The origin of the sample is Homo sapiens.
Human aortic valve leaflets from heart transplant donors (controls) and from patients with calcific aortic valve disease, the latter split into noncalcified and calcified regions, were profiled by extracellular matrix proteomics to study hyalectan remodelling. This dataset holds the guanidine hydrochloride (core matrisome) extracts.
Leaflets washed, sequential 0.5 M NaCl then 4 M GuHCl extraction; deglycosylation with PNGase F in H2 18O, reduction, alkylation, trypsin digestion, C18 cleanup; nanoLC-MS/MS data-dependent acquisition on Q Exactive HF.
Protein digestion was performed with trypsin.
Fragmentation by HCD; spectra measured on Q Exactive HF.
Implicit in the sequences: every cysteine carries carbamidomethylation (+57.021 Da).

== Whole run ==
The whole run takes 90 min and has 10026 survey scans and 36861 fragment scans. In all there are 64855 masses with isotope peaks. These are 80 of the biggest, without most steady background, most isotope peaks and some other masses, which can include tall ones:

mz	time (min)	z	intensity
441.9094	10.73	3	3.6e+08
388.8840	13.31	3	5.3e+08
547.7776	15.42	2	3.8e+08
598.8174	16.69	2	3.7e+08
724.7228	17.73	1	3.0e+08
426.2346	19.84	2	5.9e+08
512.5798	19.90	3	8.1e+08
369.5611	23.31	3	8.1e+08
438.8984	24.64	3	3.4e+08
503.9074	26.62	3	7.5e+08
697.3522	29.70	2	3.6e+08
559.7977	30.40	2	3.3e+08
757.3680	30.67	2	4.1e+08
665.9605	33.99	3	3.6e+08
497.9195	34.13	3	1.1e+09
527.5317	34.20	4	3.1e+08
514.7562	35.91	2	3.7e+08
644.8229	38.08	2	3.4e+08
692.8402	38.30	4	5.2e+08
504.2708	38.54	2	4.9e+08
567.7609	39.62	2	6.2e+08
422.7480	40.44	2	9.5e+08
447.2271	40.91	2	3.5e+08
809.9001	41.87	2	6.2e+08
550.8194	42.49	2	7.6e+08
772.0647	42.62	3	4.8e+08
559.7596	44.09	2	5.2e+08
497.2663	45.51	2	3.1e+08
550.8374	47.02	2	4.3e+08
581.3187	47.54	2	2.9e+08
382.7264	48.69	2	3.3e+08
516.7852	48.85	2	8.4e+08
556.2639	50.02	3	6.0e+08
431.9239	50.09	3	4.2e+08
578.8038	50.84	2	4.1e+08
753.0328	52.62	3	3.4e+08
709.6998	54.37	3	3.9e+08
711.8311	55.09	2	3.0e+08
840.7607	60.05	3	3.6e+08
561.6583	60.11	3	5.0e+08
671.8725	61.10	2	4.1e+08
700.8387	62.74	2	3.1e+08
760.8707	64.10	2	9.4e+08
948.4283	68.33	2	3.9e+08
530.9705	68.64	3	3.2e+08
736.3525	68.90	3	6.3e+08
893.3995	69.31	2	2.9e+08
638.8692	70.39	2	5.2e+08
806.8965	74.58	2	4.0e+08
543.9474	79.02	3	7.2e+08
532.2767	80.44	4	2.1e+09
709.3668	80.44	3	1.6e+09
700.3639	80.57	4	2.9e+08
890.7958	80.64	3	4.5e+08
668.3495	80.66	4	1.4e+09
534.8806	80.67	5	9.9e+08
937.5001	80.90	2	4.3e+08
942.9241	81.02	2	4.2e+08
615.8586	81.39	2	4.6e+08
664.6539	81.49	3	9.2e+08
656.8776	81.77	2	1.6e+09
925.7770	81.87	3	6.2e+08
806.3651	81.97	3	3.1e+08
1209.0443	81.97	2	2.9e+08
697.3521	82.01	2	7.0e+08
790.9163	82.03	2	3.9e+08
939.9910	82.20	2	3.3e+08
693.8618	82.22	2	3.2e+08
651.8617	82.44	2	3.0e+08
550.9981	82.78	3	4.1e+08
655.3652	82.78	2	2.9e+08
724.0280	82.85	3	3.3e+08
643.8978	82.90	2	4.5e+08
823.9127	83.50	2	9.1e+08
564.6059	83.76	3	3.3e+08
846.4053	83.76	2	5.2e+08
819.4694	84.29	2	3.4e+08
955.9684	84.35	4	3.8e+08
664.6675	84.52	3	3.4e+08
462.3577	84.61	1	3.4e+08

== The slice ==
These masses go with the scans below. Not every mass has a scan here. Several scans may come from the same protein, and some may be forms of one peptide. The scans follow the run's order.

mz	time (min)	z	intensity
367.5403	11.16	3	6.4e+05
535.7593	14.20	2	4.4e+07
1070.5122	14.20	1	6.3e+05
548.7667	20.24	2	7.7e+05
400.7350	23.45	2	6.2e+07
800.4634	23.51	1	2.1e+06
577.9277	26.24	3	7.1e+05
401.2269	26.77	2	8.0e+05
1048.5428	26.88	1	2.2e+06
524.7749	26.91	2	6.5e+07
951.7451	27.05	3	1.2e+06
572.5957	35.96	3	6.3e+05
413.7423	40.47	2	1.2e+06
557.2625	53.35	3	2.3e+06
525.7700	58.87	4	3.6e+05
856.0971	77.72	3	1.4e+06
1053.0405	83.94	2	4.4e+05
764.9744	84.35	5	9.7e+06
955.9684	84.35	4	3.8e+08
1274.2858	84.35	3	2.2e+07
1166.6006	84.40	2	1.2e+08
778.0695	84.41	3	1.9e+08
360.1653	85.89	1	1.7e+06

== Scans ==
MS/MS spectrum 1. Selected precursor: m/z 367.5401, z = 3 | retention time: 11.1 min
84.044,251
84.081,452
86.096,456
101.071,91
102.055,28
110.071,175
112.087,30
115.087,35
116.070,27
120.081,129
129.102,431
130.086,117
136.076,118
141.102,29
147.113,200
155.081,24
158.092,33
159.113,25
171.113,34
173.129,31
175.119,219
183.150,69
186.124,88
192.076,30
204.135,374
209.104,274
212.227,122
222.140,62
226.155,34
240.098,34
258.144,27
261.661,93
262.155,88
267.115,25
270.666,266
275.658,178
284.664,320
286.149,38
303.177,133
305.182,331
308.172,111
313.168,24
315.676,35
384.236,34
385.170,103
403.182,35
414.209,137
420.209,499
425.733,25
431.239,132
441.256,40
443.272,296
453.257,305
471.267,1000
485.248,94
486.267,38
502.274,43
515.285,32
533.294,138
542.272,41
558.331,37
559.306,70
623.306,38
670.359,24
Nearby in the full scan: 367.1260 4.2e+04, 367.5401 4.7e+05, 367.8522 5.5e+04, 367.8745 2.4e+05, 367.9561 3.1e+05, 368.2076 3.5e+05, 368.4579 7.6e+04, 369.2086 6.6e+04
Likeliest peptide: LRGGSPLN(deam)TGK, probability 99%
Source protein: Collagen alpha-3(VI) chain (COL6A3, P12111)
Fragment ions: 84.081 -> imm. K-NH3 | 86.096 -> imm. L/I | 112.087 -> imm. R-NH3 | 129.102 -> y1-H2O | 130.086 -> y1-NH3 | 147.113 -> y1 | 186.124 -> y2-H2O | 204.135 -> y2 | 258.144 -> y5-H2O^2+ | 275.658 -> b6-H2O^2+ | 284.664 -> b6^2+ | 305.182 -> y3 | 315.676 -> y6^2+ | 384.236 -> b4 | 403.182 -> y4-NH3 | 420.209 -> y4 | 443.272 -> a5 | 453.257 -> b5-H2O | 471.267 -> b5 | 515.285 -> y5-H2O | 533.294 -> y5

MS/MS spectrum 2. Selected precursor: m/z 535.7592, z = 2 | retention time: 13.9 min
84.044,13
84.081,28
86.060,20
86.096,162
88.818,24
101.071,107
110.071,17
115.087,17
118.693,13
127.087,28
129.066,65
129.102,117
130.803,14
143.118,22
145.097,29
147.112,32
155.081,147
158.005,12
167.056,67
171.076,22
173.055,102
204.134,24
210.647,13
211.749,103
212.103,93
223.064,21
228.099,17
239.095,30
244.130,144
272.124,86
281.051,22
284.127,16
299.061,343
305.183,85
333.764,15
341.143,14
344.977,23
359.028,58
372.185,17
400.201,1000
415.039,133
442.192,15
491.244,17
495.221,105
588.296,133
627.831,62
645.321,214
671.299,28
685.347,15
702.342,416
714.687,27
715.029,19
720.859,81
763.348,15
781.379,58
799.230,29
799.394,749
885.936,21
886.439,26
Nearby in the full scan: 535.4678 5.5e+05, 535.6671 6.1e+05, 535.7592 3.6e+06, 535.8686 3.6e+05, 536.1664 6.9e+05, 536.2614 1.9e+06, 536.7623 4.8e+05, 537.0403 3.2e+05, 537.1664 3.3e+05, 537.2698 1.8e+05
Likeliest peptide: DGVPGGPGETGK, probability 99%
Source protein: Collagen alpha-3(VI) chain (COL6A3, P12111)
Fragment ions: 84.044 -> imm. E-H2O | 84.081 -> imm. K-NH3 | 127.087 -> internal PG-CO | 129.102 -> y1-H2O | 147.112 -> y1 | 155.081 -> internal PG | 173.055 -> b2 | 204.134 -> y2 | 212.103 -> internal PGG | 244.130 -> a3 | 272.124 -> b3 | 305.183 -> y3 | 341.143 -> internal GPGE | 400.201 -> y9^2+ | 442.192 -> internal PGETG | 491.244 -> y5 | 495.221 -> internal PGGPGE | 588.296 -> y6 | 645.321 -> y7 | 702.342 -> y8 | 781.379 -> y9-H2O | 799.394 -> y9

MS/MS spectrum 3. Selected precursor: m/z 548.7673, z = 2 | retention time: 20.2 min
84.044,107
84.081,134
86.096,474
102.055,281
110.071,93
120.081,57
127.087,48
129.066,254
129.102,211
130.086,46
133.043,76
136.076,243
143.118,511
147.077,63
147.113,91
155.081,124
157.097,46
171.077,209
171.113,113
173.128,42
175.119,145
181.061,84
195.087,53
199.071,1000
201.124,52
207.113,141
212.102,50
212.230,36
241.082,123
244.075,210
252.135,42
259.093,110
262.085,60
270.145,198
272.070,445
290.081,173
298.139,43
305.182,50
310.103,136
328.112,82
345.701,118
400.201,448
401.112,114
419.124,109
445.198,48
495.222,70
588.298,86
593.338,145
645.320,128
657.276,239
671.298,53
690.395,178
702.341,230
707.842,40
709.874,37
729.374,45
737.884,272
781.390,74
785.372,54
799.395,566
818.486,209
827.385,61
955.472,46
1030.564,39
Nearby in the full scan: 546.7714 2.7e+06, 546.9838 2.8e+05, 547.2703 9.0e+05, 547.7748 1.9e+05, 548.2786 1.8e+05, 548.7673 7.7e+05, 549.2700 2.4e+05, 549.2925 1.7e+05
Against scan 2, the neutral mass is about 26.02 Da heavier. The peaks in common include scan 2's y1, y3, y6, y7, y8, y9 and y9^2+. Moved by the same mass: scan 2's b2 to 199.071, b3 to 298.139.
Likeliest peptide: (+26)-DGVPGGPGETGK, probability 80%
Source protein: Collagen alpha-3(VI) chain (COL6A3, P12111), if the peptide is right
Fragment ions: 84.044 -> imm. E-H2O | 84.081 -> imm. K-NH3 | 102.055 -> imm. E | 129.102 -> y1-H2O | 130.086 -> y1-NH3 | 147.113 -> y1 | 171.077 -> a2 | 181.061 -> b2-H2O | 199.071 -> b2 | 212.102 -> internal PGG | 270.145 -> a3 | 298.139 -> b3 | 305.182 -> y3 | 400.201 -> y9^2+ | 495.222 -> internal PGGPGE | 588.298 -> y6 | 645.320 -> y7 | 702.341 -> y8 | 781.390 -> y9-H2O | 799.395 -> y9

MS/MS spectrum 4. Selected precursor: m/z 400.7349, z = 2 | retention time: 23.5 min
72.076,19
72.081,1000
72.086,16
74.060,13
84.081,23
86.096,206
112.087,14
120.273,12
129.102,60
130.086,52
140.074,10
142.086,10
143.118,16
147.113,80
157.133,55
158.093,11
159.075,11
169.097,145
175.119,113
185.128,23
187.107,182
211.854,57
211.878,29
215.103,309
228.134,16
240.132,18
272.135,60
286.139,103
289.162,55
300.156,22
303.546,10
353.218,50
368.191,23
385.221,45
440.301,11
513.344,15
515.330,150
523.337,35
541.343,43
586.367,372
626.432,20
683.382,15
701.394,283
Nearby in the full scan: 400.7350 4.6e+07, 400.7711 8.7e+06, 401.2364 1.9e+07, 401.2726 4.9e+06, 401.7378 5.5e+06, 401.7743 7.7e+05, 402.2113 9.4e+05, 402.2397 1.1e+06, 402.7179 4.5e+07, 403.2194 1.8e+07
Likeliest peptide: VDAILNR, probability 99%
Source protein: Collagen alpha-3(VI) chain (COL6A3, P12111)
Fragment ions: 72.081 -> imm. V | 86.096 -> imm. L/I | 112.087 -> imm. R-NH3 | 157.133 -> internal AI-CO | 158.093 -> y1-NH3 | 175.119 -> y1 | 185.128 -> internal AI | 187.107 -> a2 | 215.103 -> b2 | 228.134 -> internal LN | 272.135 -> y2-NH3 | 286.139 -> b3 | 289.162 -> y2 | 300.156 -> internal DAI | 385.221 -> y3-NH3 | 515.330 -> y4 | 586.367 -> y5 | 683.382 -> y6-H2O | 701.394 -> y6

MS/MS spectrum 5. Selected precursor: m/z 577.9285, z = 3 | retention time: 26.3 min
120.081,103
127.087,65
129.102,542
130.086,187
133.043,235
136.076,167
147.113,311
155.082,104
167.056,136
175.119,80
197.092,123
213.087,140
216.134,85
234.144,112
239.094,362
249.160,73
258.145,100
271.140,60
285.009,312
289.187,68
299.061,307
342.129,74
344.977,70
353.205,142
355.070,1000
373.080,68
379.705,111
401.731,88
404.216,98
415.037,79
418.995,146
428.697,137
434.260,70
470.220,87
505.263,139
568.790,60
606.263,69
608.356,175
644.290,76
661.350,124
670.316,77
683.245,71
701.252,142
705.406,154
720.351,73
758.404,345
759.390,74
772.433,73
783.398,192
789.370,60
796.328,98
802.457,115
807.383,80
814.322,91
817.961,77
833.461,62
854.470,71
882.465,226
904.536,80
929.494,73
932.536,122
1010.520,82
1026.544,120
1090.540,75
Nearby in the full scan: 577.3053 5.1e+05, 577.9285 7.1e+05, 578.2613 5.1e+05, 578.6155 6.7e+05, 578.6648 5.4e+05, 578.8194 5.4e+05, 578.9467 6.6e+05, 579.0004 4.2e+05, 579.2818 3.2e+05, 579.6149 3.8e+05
Likeliest peptide: DAM(ox)HETLCPGVTDAAK, probability 90%
Source protein: Collagen alpha-3(VI) chain (COL6A3, P12111)
Fragment ions: 129.102 -> y1-H2O | 130.086 -> y1-NH3 | 133.043 -> imm. C(cam) | 147.113 -> y1 | 289.187 -> y3 | 342.129 -> b6-H2O^2+ | 379.705 -> y8^2+ | 404.216 -> y4 | 505.263 -> y5 | 661.350 -> y7 | 683.245 -> b6-H2O | 701.252 -> b6 | 758.404 -> y8 | 796.328 -> b7-H2O

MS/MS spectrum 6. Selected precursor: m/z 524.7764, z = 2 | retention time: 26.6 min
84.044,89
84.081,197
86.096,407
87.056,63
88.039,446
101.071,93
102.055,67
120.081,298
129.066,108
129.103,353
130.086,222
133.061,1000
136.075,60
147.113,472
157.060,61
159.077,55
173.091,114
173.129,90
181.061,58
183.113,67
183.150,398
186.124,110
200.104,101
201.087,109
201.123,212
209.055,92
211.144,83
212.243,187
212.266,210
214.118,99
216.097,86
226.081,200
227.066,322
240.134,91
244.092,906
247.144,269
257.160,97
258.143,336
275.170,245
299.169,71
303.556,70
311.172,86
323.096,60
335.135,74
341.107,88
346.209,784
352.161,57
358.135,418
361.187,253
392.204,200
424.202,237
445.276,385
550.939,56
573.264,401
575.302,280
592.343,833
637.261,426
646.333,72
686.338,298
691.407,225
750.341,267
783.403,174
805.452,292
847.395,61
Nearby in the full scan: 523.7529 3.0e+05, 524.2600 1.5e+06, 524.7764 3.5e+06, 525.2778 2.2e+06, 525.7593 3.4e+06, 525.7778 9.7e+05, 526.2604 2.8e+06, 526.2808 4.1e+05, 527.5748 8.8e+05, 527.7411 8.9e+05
Likeliest peptide: DQNVFVAQK, probability 99%
Source protein: Collagen alpha-3(VI) chain (COL6A3, P12111)
Fragment ions: 84.044 -> imm. Q-NH3 | 84.081 -> imm. K-NH3 | 87.056 -> imm. N | 88.039 -> a1 | 101.071 -> imm. Q | 120.081 -> imm. F | 129.103 -> y1-H2O | 130.086 -> y1-NH3 | 147.113 -> y1 | 186.124 -> internal NV-CO | 200.104 -> internal AQ | 214.118 -> internal NV | 216.097 -> a2 | 226.081 -> b2-H2O | 227.066 -> b2-NH3 | 244.092 -> b2 | 247.144 -> internal VF | 257.160 -> y2-H2O | 258.143 -> y2-NH3 | 275.170 -> y2 | 299.169 -> internal VAQ | 341.107 -> b3-NH3 | 346.209 -> y3 | 358.135 -> b3 | 361.187 -> internal NVF | 445.276 -> y4 | 592.343 -> y5 | 691.407 -> y6 | 805.452 -> y7

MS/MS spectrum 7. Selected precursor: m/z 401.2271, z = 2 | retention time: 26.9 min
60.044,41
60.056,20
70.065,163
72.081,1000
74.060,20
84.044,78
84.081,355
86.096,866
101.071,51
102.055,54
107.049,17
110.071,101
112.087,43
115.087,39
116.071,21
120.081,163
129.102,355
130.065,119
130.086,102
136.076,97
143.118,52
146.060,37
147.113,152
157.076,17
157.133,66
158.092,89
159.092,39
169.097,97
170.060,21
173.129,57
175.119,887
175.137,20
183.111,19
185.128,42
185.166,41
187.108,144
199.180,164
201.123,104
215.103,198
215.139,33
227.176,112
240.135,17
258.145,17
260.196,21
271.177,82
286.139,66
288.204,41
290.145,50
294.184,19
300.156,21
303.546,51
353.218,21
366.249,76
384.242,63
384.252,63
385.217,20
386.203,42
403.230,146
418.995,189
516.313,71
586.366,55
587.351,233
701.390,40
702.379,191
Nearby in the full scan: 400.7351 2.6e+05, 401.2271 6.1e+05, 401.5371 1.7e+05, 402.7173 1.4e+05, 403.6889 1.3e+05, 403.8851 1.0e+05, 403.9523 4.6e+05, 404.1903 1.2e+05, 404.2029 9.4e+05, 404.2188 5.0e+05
Against scan 4, this peptide measures about 0.98 Da heavier. Recurring here: that scan's b2, b3 and y1. Shifted by that mass: scan 4's y2 to 290.145, y4 to 516.313, y5 to 587.351, y6 to 702.379.
Likeliest peptide: VDAILN(deam)R, probability 99%
Source protein: Collagen alpha-3(VI) chain (COL6A3, P12111)
Fragment ions: 72.081 -> imm. V | 86.096 -> imm. L/I | 112.087 -> imm. R-NH3 | 157.133 -> internal AI-CO | 158.092 -> y1-NH3 | 175.119 -> y1 | 185.128 -> internal AI | 187.108 -> a2 | 199.180 -> internal IL-CO | 215.103 -> b2 | 227.176 -> internal IL | 258.145 -> a3 | 286.139 -> b3 | 290.145 -> y2 | 300.156 -> internal DAI | 385.217 -> y3-H2O | 386.203 -> y3-NH3 | 403.230 -> y3 | 516.313 -> y4 | 587.351 -> y5 | 702.379 -> y6

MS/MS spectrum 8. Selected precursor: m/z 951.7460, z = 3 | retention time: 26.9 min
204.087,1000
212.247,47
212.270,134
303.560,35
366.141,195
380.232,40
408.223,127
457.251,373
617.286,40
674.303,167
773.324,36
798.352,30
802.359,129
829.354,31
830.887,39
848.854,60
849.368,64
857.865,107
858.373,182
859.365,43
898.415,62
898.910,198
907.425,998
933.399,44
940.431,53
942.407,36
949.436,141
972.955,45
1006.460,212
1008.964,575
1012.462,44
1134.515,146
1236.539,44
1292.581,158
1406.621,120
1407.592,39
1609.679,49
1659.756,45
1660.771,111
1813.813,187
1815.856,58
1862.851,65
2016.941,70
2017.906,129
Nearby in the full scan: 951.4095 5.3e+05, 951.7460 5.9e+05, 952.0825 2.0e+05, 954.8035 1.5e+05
Likeliest peptide: GPPGVNGTQGFQGCPGQR with an N-glycan of about 1038 Da, composition not settled, taking the precursor as the M+1 isotope peak, probability 90%
Source protein: Collagen alpha-3(VI) chain (COL6A3, P12111)
Fragment ions: 204.087 -> ox HexNAc | 366.141 -> ox HexHexNAc | 380.232 -> a5 | 408.223 -> b5 | 457.251 -> y4 | 617.286 -> y5 | 674.303 -> y6 | 802.359 -> y7 | 907.425 -> Y0^2+ | 949.436 -> y8 | 1006.460 -> y9 | 1008.964 -> Y1^2+ | 1134.515 -> y10 | 1292.581 -> y12 | 1406.621 -> y13 | 1659.756 -> y16 | 1813.813 -> Y0 | 2016.941 -> Y1

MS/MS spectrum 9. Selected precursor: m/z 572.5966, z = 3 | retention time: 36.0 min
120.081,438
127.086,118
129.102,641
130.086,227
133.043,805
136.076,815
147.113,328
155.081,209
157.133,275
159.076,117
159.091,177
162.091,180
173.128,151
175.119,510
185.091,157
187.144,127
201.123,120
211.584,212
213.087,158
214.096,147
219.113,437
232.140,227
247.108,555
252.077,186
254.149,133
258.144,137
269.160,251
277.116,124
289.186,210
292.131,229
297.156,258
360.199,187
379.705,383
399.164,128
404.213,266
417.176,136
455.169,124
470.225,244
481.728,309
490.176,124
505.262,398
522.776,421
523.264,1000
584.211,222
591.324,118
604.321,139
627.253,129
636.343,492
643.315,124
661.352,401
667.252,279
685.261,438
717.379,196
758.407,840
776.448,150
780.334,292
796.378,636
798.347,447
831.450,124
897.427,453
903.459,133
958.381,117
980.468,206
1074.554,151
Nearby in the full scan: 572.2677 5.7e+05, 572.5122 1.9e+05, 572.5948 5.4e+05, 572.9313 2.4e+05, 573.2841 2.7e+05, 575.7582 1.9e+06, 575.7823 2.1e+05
Relative to scan 5, this peptide measures about 16.00 Da lighter. The peaks in common include that scan's y1, y3, y4, y5, y7, y8 and y8^2+. Moved by the same mass: that scan's b6 to 685.261.
Likeliest peptide: DAMHETLCPGVTDAAK, probability 99%
Source protein: Collagen alpha-3(VI) chain (COL6A3, P12111)
Fragment ions: 129.102 -> y1-H2O | 130.086 -> y1-NH3 | 133.043 -> imm. C(cam) | 147.113 -> y1 | 159.076 -> a2 | 201.123 -> y2-NH3 | 254.149 -> internal PGV | 258.144 -> internal GVT | 289.186 -> y3 | 379.705 -> y8^2+ | 404.213 -> y4 | 455.169 -> b4 | 470.225 -> internal PGVTD | 505.262 -> y5 | 584.211 -> b5 | 604.321 -> y6 | 661.352 -> y7 | 667.252 -> b6-H2O | 685.261 -> b6 | 758.407 -> y8 | 780.334 -> b7-H2O | 798.347 -> b7 | 958.381 -> b8

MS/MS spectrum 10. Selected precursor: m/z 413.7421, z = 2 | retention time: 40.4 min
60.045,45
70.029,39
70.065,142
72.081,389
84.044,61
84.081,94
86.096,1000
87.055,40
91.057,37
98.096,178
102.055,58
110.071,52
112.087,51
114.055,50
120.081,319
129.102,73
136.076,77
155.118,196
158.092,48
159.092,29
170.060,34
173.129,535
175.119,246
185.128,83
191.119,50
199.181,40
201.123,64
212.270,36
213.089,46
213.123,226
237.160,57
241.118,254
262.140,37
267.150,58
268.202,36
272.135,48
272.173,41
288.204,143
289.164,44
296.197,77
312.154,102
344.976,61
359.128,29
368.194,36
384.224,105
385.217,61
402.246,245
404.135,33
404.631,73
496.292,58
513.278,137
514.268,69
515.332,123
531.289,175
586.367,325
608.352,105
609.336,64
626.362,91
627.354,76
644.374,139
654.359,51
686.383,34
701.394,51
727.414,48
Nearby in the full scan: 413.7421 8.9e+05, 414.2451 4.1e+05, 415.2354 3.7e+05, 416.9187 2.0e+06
Against scan 4, the neutral mass is about 26.01 Da heavier. Shared peaks include that scan's y1, y2, y4, y5 and y6. Shifted by that mass: scan 4's b2 to 241.118, b3 to 312.154.
Likeliest peptide: (+26)-VDAILNR, probability 85%
Source protein: Collagen alpha-3(VI) chain (COL6A3, P12111)
Fragment ions: 72.081 -> imm. V | 86.096 -> imm. L/I | 87.055 -> imm. N | 98.096 -> a1 | 112.087 -> imm. R-NH3 | 158.092 -> y1-NH3 | 175.119 -> y1 | 185.128 -> internal AI | 213.123 -> a2 | 241.118 -> b2 | 272.135 -> y2-NH3 | 289.164 -> y2 | 312.154 -> b3 | 385.217 -> y3-NH3 | 402.246 -> y3 | 515.332 -> y4 | 586.367 -> y5 | 701.394 -> y6

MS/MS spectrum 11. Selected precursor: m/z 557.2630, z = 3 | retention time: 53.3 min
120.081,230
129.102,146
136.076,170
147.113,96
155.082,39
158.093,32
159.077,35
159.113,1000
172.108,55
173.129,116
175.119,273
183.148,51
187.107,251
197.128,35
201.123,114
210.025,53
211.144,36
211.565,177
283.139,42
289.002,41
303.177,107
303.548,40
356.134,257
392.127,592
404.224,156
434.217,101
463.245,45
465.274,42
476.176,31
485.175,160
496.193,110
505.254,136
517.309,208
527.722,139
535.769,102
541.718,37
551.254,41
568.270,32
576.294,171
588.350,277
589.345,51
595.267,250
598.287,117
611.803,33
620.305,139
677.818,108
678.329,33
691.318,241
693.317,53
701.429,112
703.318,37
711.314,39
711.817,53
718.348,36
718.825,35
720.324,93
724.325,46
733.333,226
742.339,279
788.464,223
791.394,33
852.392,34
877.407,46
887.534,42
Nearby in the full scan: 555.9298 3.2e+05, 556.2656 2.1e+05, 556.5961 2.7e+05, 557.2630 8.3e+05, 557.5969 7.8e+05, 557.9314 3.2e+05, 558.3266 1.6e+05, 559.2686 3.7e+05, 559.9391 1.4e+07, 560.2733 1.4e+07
Likeliest peptide: SVEDAQDVSLALTQR + a calcium ion in place of two protons (+37.947 Da) (site open), probability 90%
Source protein: Collagen alpha-3(VI) chain (COL6A3, P12111)
Fragment ions: 158.093 -> y1-NH3 | 159.113 -> a2 | 173.129 -> internal SL-CO | 175.119 -> y1 | 187.107 -> b2 | 201.123 -> internal SL | 303.177 -> y2 | 404.224 -> y3 | 517.309 -> y4 | 551.254 -> parent-H2O^3+ | 588.350 -> y5 | 620.305 -> y11^2+ | 677.818 -> y12^2+ | 701.429 -> y6 | 733.333 -> y13-H2O^2+ | 742.339 -> y13^2+ | 788.464 -> y7 | 887.534 -> y8

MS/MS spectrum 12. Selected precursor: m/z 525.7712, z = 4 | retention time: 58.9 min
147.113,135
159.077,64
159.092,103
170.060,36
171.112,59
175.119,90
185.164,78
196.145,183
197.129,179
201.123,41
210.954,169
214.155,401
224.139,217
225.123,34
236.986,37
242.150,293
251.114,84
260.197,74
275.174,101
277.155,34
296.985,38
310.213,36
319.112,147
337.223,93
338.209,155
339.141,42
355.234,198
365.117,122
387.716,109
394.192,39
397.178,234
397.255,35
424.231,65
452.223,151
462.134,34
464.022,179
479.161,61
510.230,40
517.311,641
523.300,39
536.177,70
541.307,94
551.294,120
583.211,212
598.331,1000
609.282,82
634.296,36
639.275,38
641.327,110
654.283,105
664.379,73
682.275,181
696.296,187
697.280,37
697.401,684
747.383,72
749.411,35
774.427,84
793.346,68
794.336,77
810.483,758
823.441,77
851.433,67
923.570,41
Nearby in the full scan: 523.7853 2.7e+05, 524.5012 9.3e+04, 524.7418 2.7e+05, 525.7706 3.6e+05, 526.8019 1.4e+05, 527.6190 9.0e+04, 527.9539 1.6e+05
Likeliest peptide: GDRGPIGSIGPKGIPGEDGYR via the M+2 peak, probability 55%
Source protein: Collagen alpha-3(VI) chain (COL6A3, P12111), if the peptide is right
Fragment ions: 175.119 -> y1 | 397.178 -> y7^2+ | 510.230 -> y4 | 639.275 -> y5 | 696.296 -> y6 | 793.346 -> y7

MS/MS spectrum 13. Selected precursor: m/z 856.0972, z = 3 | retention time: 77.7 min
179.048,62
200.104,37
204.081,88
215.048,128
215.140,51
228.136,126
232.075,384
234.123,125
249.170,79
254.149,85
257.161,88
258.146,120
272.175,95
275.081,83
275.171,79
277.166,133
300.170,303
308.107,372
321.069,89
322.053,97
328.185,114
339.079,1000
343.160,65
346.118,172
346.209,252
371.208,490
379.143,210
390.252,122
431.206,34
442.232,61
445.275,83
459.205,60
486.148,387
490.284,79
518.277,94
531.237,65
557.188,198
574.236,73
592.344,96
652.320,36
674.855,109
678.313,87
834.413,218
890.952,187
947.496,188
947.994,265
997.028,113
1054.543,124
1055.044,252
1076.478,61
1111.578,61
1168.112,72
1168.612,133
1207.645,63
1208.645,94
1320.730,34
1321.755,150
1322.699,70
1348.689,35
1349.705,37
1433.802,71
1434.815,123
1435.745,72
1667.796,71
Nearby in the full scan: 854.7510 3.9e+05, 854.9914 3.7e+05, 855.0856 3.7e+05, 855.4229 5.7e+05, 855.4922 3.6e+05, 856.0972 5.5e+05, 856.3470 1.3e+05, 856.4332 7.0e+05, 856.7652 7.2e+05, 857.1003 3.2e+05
Relative to scan 6, this peptide measures about 1517.73 Da heavier. Shared peaks include scan 6's y2, y3, y4 and y5.
Likeliest peptide: ACNLDVILGFDGSRDQNVFVAQK, probability 99%
Source protein: Collagen alpha-3(VI) chain (COL6A3, P12111)
Fragment ions: 204.081 -> a2 | 232.075 -> b2 | 257.161 -> y2-H2O | 258.146 -> y2-NH3 | 275.171 -> y2 | 328.185 -> internal LDV | 343.160 -> internal NLD | 346.118 -> b3 | 346.209 -> y3 | 431.206 -> a4 | 442.232 -> internal NLDV | 445.275 -> y4 | 459.205 -> b4 | 574.236 -> b5 | 592.344 -> y5 | 674.855 -> y12^2+ | 834.413 -> y15^2+ | 890.952 -> y16^2+ | 947.496 -> y17^2+ | 947.994 -> y17^2+ isotope | 997.028 -> y18^2+ | 1054.543 -> y19^2+ | 1055.044 -> y19^2+ isotope | 1168.112 -> y21^2+ | 1168.612 -> y21^2+ isotope | 1348.689 -> y12 | 1667.796 -> y15

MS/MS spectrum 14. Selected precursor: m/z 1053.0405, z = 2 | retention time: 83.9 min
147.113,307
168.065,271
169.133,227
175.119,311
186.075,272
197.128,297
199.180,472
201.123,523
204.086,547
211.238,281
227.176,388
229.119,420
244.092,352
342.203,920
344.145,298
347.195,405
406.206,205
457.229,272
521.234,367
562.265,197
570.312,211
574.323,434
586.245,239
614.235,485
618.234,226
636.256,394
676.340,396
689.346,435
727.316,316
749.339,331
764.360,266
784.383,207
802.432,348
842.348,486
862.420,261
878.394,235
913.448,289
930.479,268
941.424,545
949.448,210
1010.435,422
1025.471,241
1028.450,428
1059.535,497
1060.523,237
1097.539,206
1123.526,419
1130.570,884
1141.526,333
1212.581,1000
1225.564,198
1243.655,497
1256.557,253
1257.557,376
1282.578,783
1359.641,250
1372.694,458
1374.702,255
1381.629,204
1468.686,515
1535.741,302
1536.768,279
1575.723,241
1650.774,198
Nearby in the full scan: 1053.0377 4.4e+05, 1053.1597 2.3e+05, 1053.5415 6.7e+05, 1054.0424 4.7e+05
Likeliest peptide: LLDLDYELAEQLDNIAEK, probability 99%
Source protein: Collagen alpha-3(VI) chain (COL6A3, P12111)
Fragment ions: 147.113 -> y1 | 199.180 -> a2 | 227.176 -> b2 | 342.203 -> b3 | 344.145 -> internal DLD | 347.195 -> y3 | 457.229 -> internal LDLD | 570.312 -> b5 | 574.323 -> y5 | 689.346 -> y6 | 802.432 -> y7 | 862.420 -> b7 | 930.479 -> y8 | 1059.535 -> y9 | 1130.570 -> y10 | 1243.655 -> y11 | 1372.694 -> y12 | 1650.774 -> y14

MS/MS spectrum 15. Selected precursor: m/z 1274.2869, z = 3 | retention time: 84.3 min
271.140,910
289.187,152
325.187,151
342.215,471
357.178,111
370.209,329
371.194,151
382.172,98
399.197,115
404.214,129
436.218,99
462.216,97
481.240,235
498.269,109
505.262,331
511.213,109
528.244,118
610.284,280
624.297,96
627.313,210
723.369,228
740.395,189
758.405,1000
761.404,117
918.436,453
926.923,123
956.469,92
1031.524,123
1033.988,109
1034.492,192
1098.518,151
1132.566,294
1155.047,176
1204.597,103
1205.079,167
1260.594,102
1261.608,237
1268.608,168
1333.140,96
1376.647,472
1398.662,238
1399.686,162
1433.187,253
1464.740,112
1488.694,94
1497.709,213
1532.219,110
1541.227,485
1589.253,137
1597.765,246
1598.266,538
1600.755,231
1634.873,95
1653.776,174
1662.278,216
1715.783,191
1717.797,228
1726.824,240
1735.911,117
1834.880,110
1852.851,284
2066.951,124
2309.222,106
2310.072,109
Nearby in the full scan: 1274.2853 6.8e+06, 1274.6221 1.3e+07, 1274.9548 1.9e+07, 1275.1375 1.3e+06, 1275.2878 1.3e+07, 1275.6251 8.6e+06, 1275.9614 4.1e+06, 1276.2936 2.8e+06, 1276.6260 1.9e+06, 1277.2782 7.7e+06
Relative to scan 9, the neutral mass is about 2105.07 Da heavier. Shared peaks include scan 9's y3, y4, y5 and y8.
Likeliest peptide: VGNVQELSELSEQVLETLHDAMHETLCPGVTDAAK, probability 99%
Source protein: Collagen alpha-3(VI) chain (COL6A3, P12111)
Fragment ions: 271.140 -> b3 | 289.187 -> y3 | 342.215 -> a4 | 357.178 -> internal VQE | 370.209 -> b4 | 371.194 -> y8-NH3^2+ | 399.197 -> internal GNVQ | 404.214 -> y4 | 481.240 -> b5-NH3 | 498.269 -> b5 | 505.262 -> y5 | 610.284 -> b6-NH3 | 627.313 -> b6 | 723.369 -> b7-NH3 | 740.395 -> b7 | 758.405 -> y8 | 918.436 -> y9 | 926.923 -> y17^2+ | 956.469 -> b9 | 1031.524 -> y10 | 1033.988 -> y19^2+ | 1034.492 -> y19^2+ isotope | 1098.518 -> y20^2+ | 1132.566 -> y11 | 1155.047 -> y21^2+ | 1204.597 -> y22^2+ | 1261.608 -> y12 | 1268.608 -> y23^2+ | 1333.140 -> y24^2+ | 1376.647 -> y25^2+ | 1398.662 -> y13 | 1433.187 -> y26^2+ | 1488.694 -> y27-H2O^2+ | 1497.709 -> y27^2+ | 1532.219 -> b27^2+ | 1541.227 -> y28^2+ | 1589.253 -> y29-NH3^2+ | 1597.765 -> y29^2+ | 1598.266 -> y29^2+ isotope | 1600.755 -> y15 | 1653.776 -> y30-NH3^2+ | 1662.278 -> y30^2+ | 1715.783 -> y16 | 1717.797 -> y31-NH3^2+ | 1852.851 -> y17 | 2066.951 -> y19

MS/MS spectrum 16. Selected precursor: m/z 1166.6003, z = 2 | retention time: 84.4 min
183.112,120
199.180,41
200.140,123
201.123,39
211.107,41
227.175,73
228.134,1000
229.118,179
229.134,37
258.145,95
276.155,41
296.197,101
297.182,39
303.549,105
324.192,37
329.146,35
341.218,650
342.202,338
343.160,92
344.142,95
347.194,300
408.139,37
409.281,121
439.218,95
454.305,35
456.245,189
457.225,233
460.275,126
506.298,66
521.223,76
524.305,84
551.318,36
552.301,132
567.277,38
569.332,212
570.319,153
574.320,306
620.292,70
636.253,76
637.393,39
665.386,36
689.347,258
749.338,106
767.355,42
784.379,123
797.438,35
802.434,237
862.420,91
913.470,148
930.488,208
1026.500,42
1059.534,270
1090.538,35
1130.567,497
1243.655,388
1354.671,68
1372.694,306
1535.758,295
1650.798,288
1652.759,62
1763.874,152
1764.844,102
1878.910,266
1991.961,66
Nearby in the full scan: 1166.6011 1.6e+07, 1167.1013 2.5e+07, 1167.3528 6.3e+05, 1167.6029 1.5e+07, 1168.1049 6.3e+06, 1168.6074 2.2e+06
Against scan 14, this peptide measures about 227.12 Da heavier. Shared peaks include that scan's y6, y7, y8, y9, y10, y11, y12 and y14. Moved by the same mass: scan 14's b2 to 454.305 (b4 here), b3 to 569.332 (b5 here), b5 to 797.438 (b7 here).
Likeliest peptide: LNLLDLDYELAEQLDNIAEK, probability 99%
Source protein: Collagen alpha-3(VI) chain (COL6A3, P12111)
Fragment ions: 199.180 -> internal LL-CO | 200.140 -> a2 | 201.123 -> internal LD-CO | 211.107 -> b2-NH3 | 227.175 -> internal LL | 228.134 -> b2 | 229.118 -> internal LD | 258.145 -> y2-H2O | 276.155 -> y2 | 324.192 -> b3-NH3 | 329.146 -> internal AEQ | 341.218 -> b3 | 342.202 -> internal LLD | 343.160 -> internal LDN | 347.194 -> y3 | 408.139 -> internal DYE | 454.305 -> b4 | 456.245 -> internal NLLD | 460.275 -> y4 | 521.223 -> internal LDYE | 551.318 -> b5-H2O | 552.301 -> b5-NH3 | 569.332 -> b5 | 574.320 -> y5 | 665.386 -> b6-NH3 | 689.347 -> y6 | 797.438 -> b7 | 802.434 -> y7 | 913.470 -> y8-NH3 | 930.488 -> y8 | 1059.534 -> y9 | 1130.567 -> y10 | 1243.655 -> y11 | 1354.671 -> y12-H2O | 1372.694 -> y12 | 1535.758 -> y13 | 1650.798 -> y14 | 1763.874 -> y15 | 1878.910 -> y16 | 1991.961 -> y17

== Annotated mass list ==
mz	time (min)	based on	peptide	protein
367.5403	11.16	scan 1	LRGGSPLN(deam)TGK	COL6A3
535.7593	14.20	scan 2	DGVPGGPGETGK	COL6A3
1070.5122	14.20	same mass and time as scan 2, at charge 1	DGVPGGPGETGK	COL6A3
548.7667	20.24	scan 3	(+26)-DGVPGGPGETGK (uncertain)	COL6A3, if the peptide is right
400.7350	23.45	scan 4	VDAILNR	COL6A3
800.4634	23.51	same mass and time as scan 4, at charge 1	VDAILNR	COL6A3
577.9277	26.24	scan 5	DAM(ox)HETLCPGVTDAAK	COL6A3
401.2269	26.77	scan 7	VDAILN(deam)R	COL6A3
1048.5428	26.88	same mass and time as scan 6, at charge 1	DQNVFVAQK	COL6A3
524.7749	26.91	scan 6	DQNVFVAQK	COL6A3
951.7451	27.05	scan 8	GPPGVNGTQGFQGCPGQR plus an N-glycan near 1038 Da; its composition is open, taking the precursor as the M+1 isotope peak	COL6A3
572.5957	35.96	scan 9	DAMHETLCPGVTDAAK	COL6A3
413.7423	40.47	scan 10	(+26)-VDAILNR	COL6A3
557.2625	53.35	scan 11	SVEDAQDVSLALTQR with a calcium ion in place of two protons (+37.947 Da); the site is not settled	COL6A3
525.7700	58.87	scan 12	GDRGPIGSIGPKGIPGEDGYR via the M+2 peak (uncertain)	COL6A3, if the peptide is right
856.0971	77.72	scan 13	ACNLDVILGFDGSRDQNVFVAQK	COL6A3
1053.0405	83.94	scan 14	LLDLDYELAEQLDNIAEK	COL6A3
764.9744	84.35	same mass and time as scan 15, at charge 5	VGNVQELSELSEQVLETLHDAMHETLCPGVTDAAK	COL6A3
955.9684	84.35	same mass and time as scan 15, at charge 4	VGNVQELSELSEQVLETLHDAMHETLCPGVTDAAK	COL6A3
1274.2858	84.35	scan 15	VGNVQELSELSEQVLETLHDAMHETLCPGVTDAAK	COL6A3
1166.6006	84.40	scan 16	LNLLDLDYELAEQLDNIAEK	COL6A3
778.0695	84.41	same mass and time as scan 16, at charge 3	LNLLDLDYELAEQLDNIAEK	COL6A3
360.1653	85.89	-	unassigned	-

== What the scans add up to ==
- Scans 1, 2, 4, 5, 6, 7, 8, 9, 10, 11, 13, 14, 15 and 16: 11 peptides of Collagen alpha-3(VI) chain (COL6A3, P12111). These scans cover residues 1508-1518, 1755-1769, 1799-1856, 1862-1868, 2008-2027, 2074-2091 and 2185-2196 of its 3177 residues. Scans 3 and 12 may belong here too.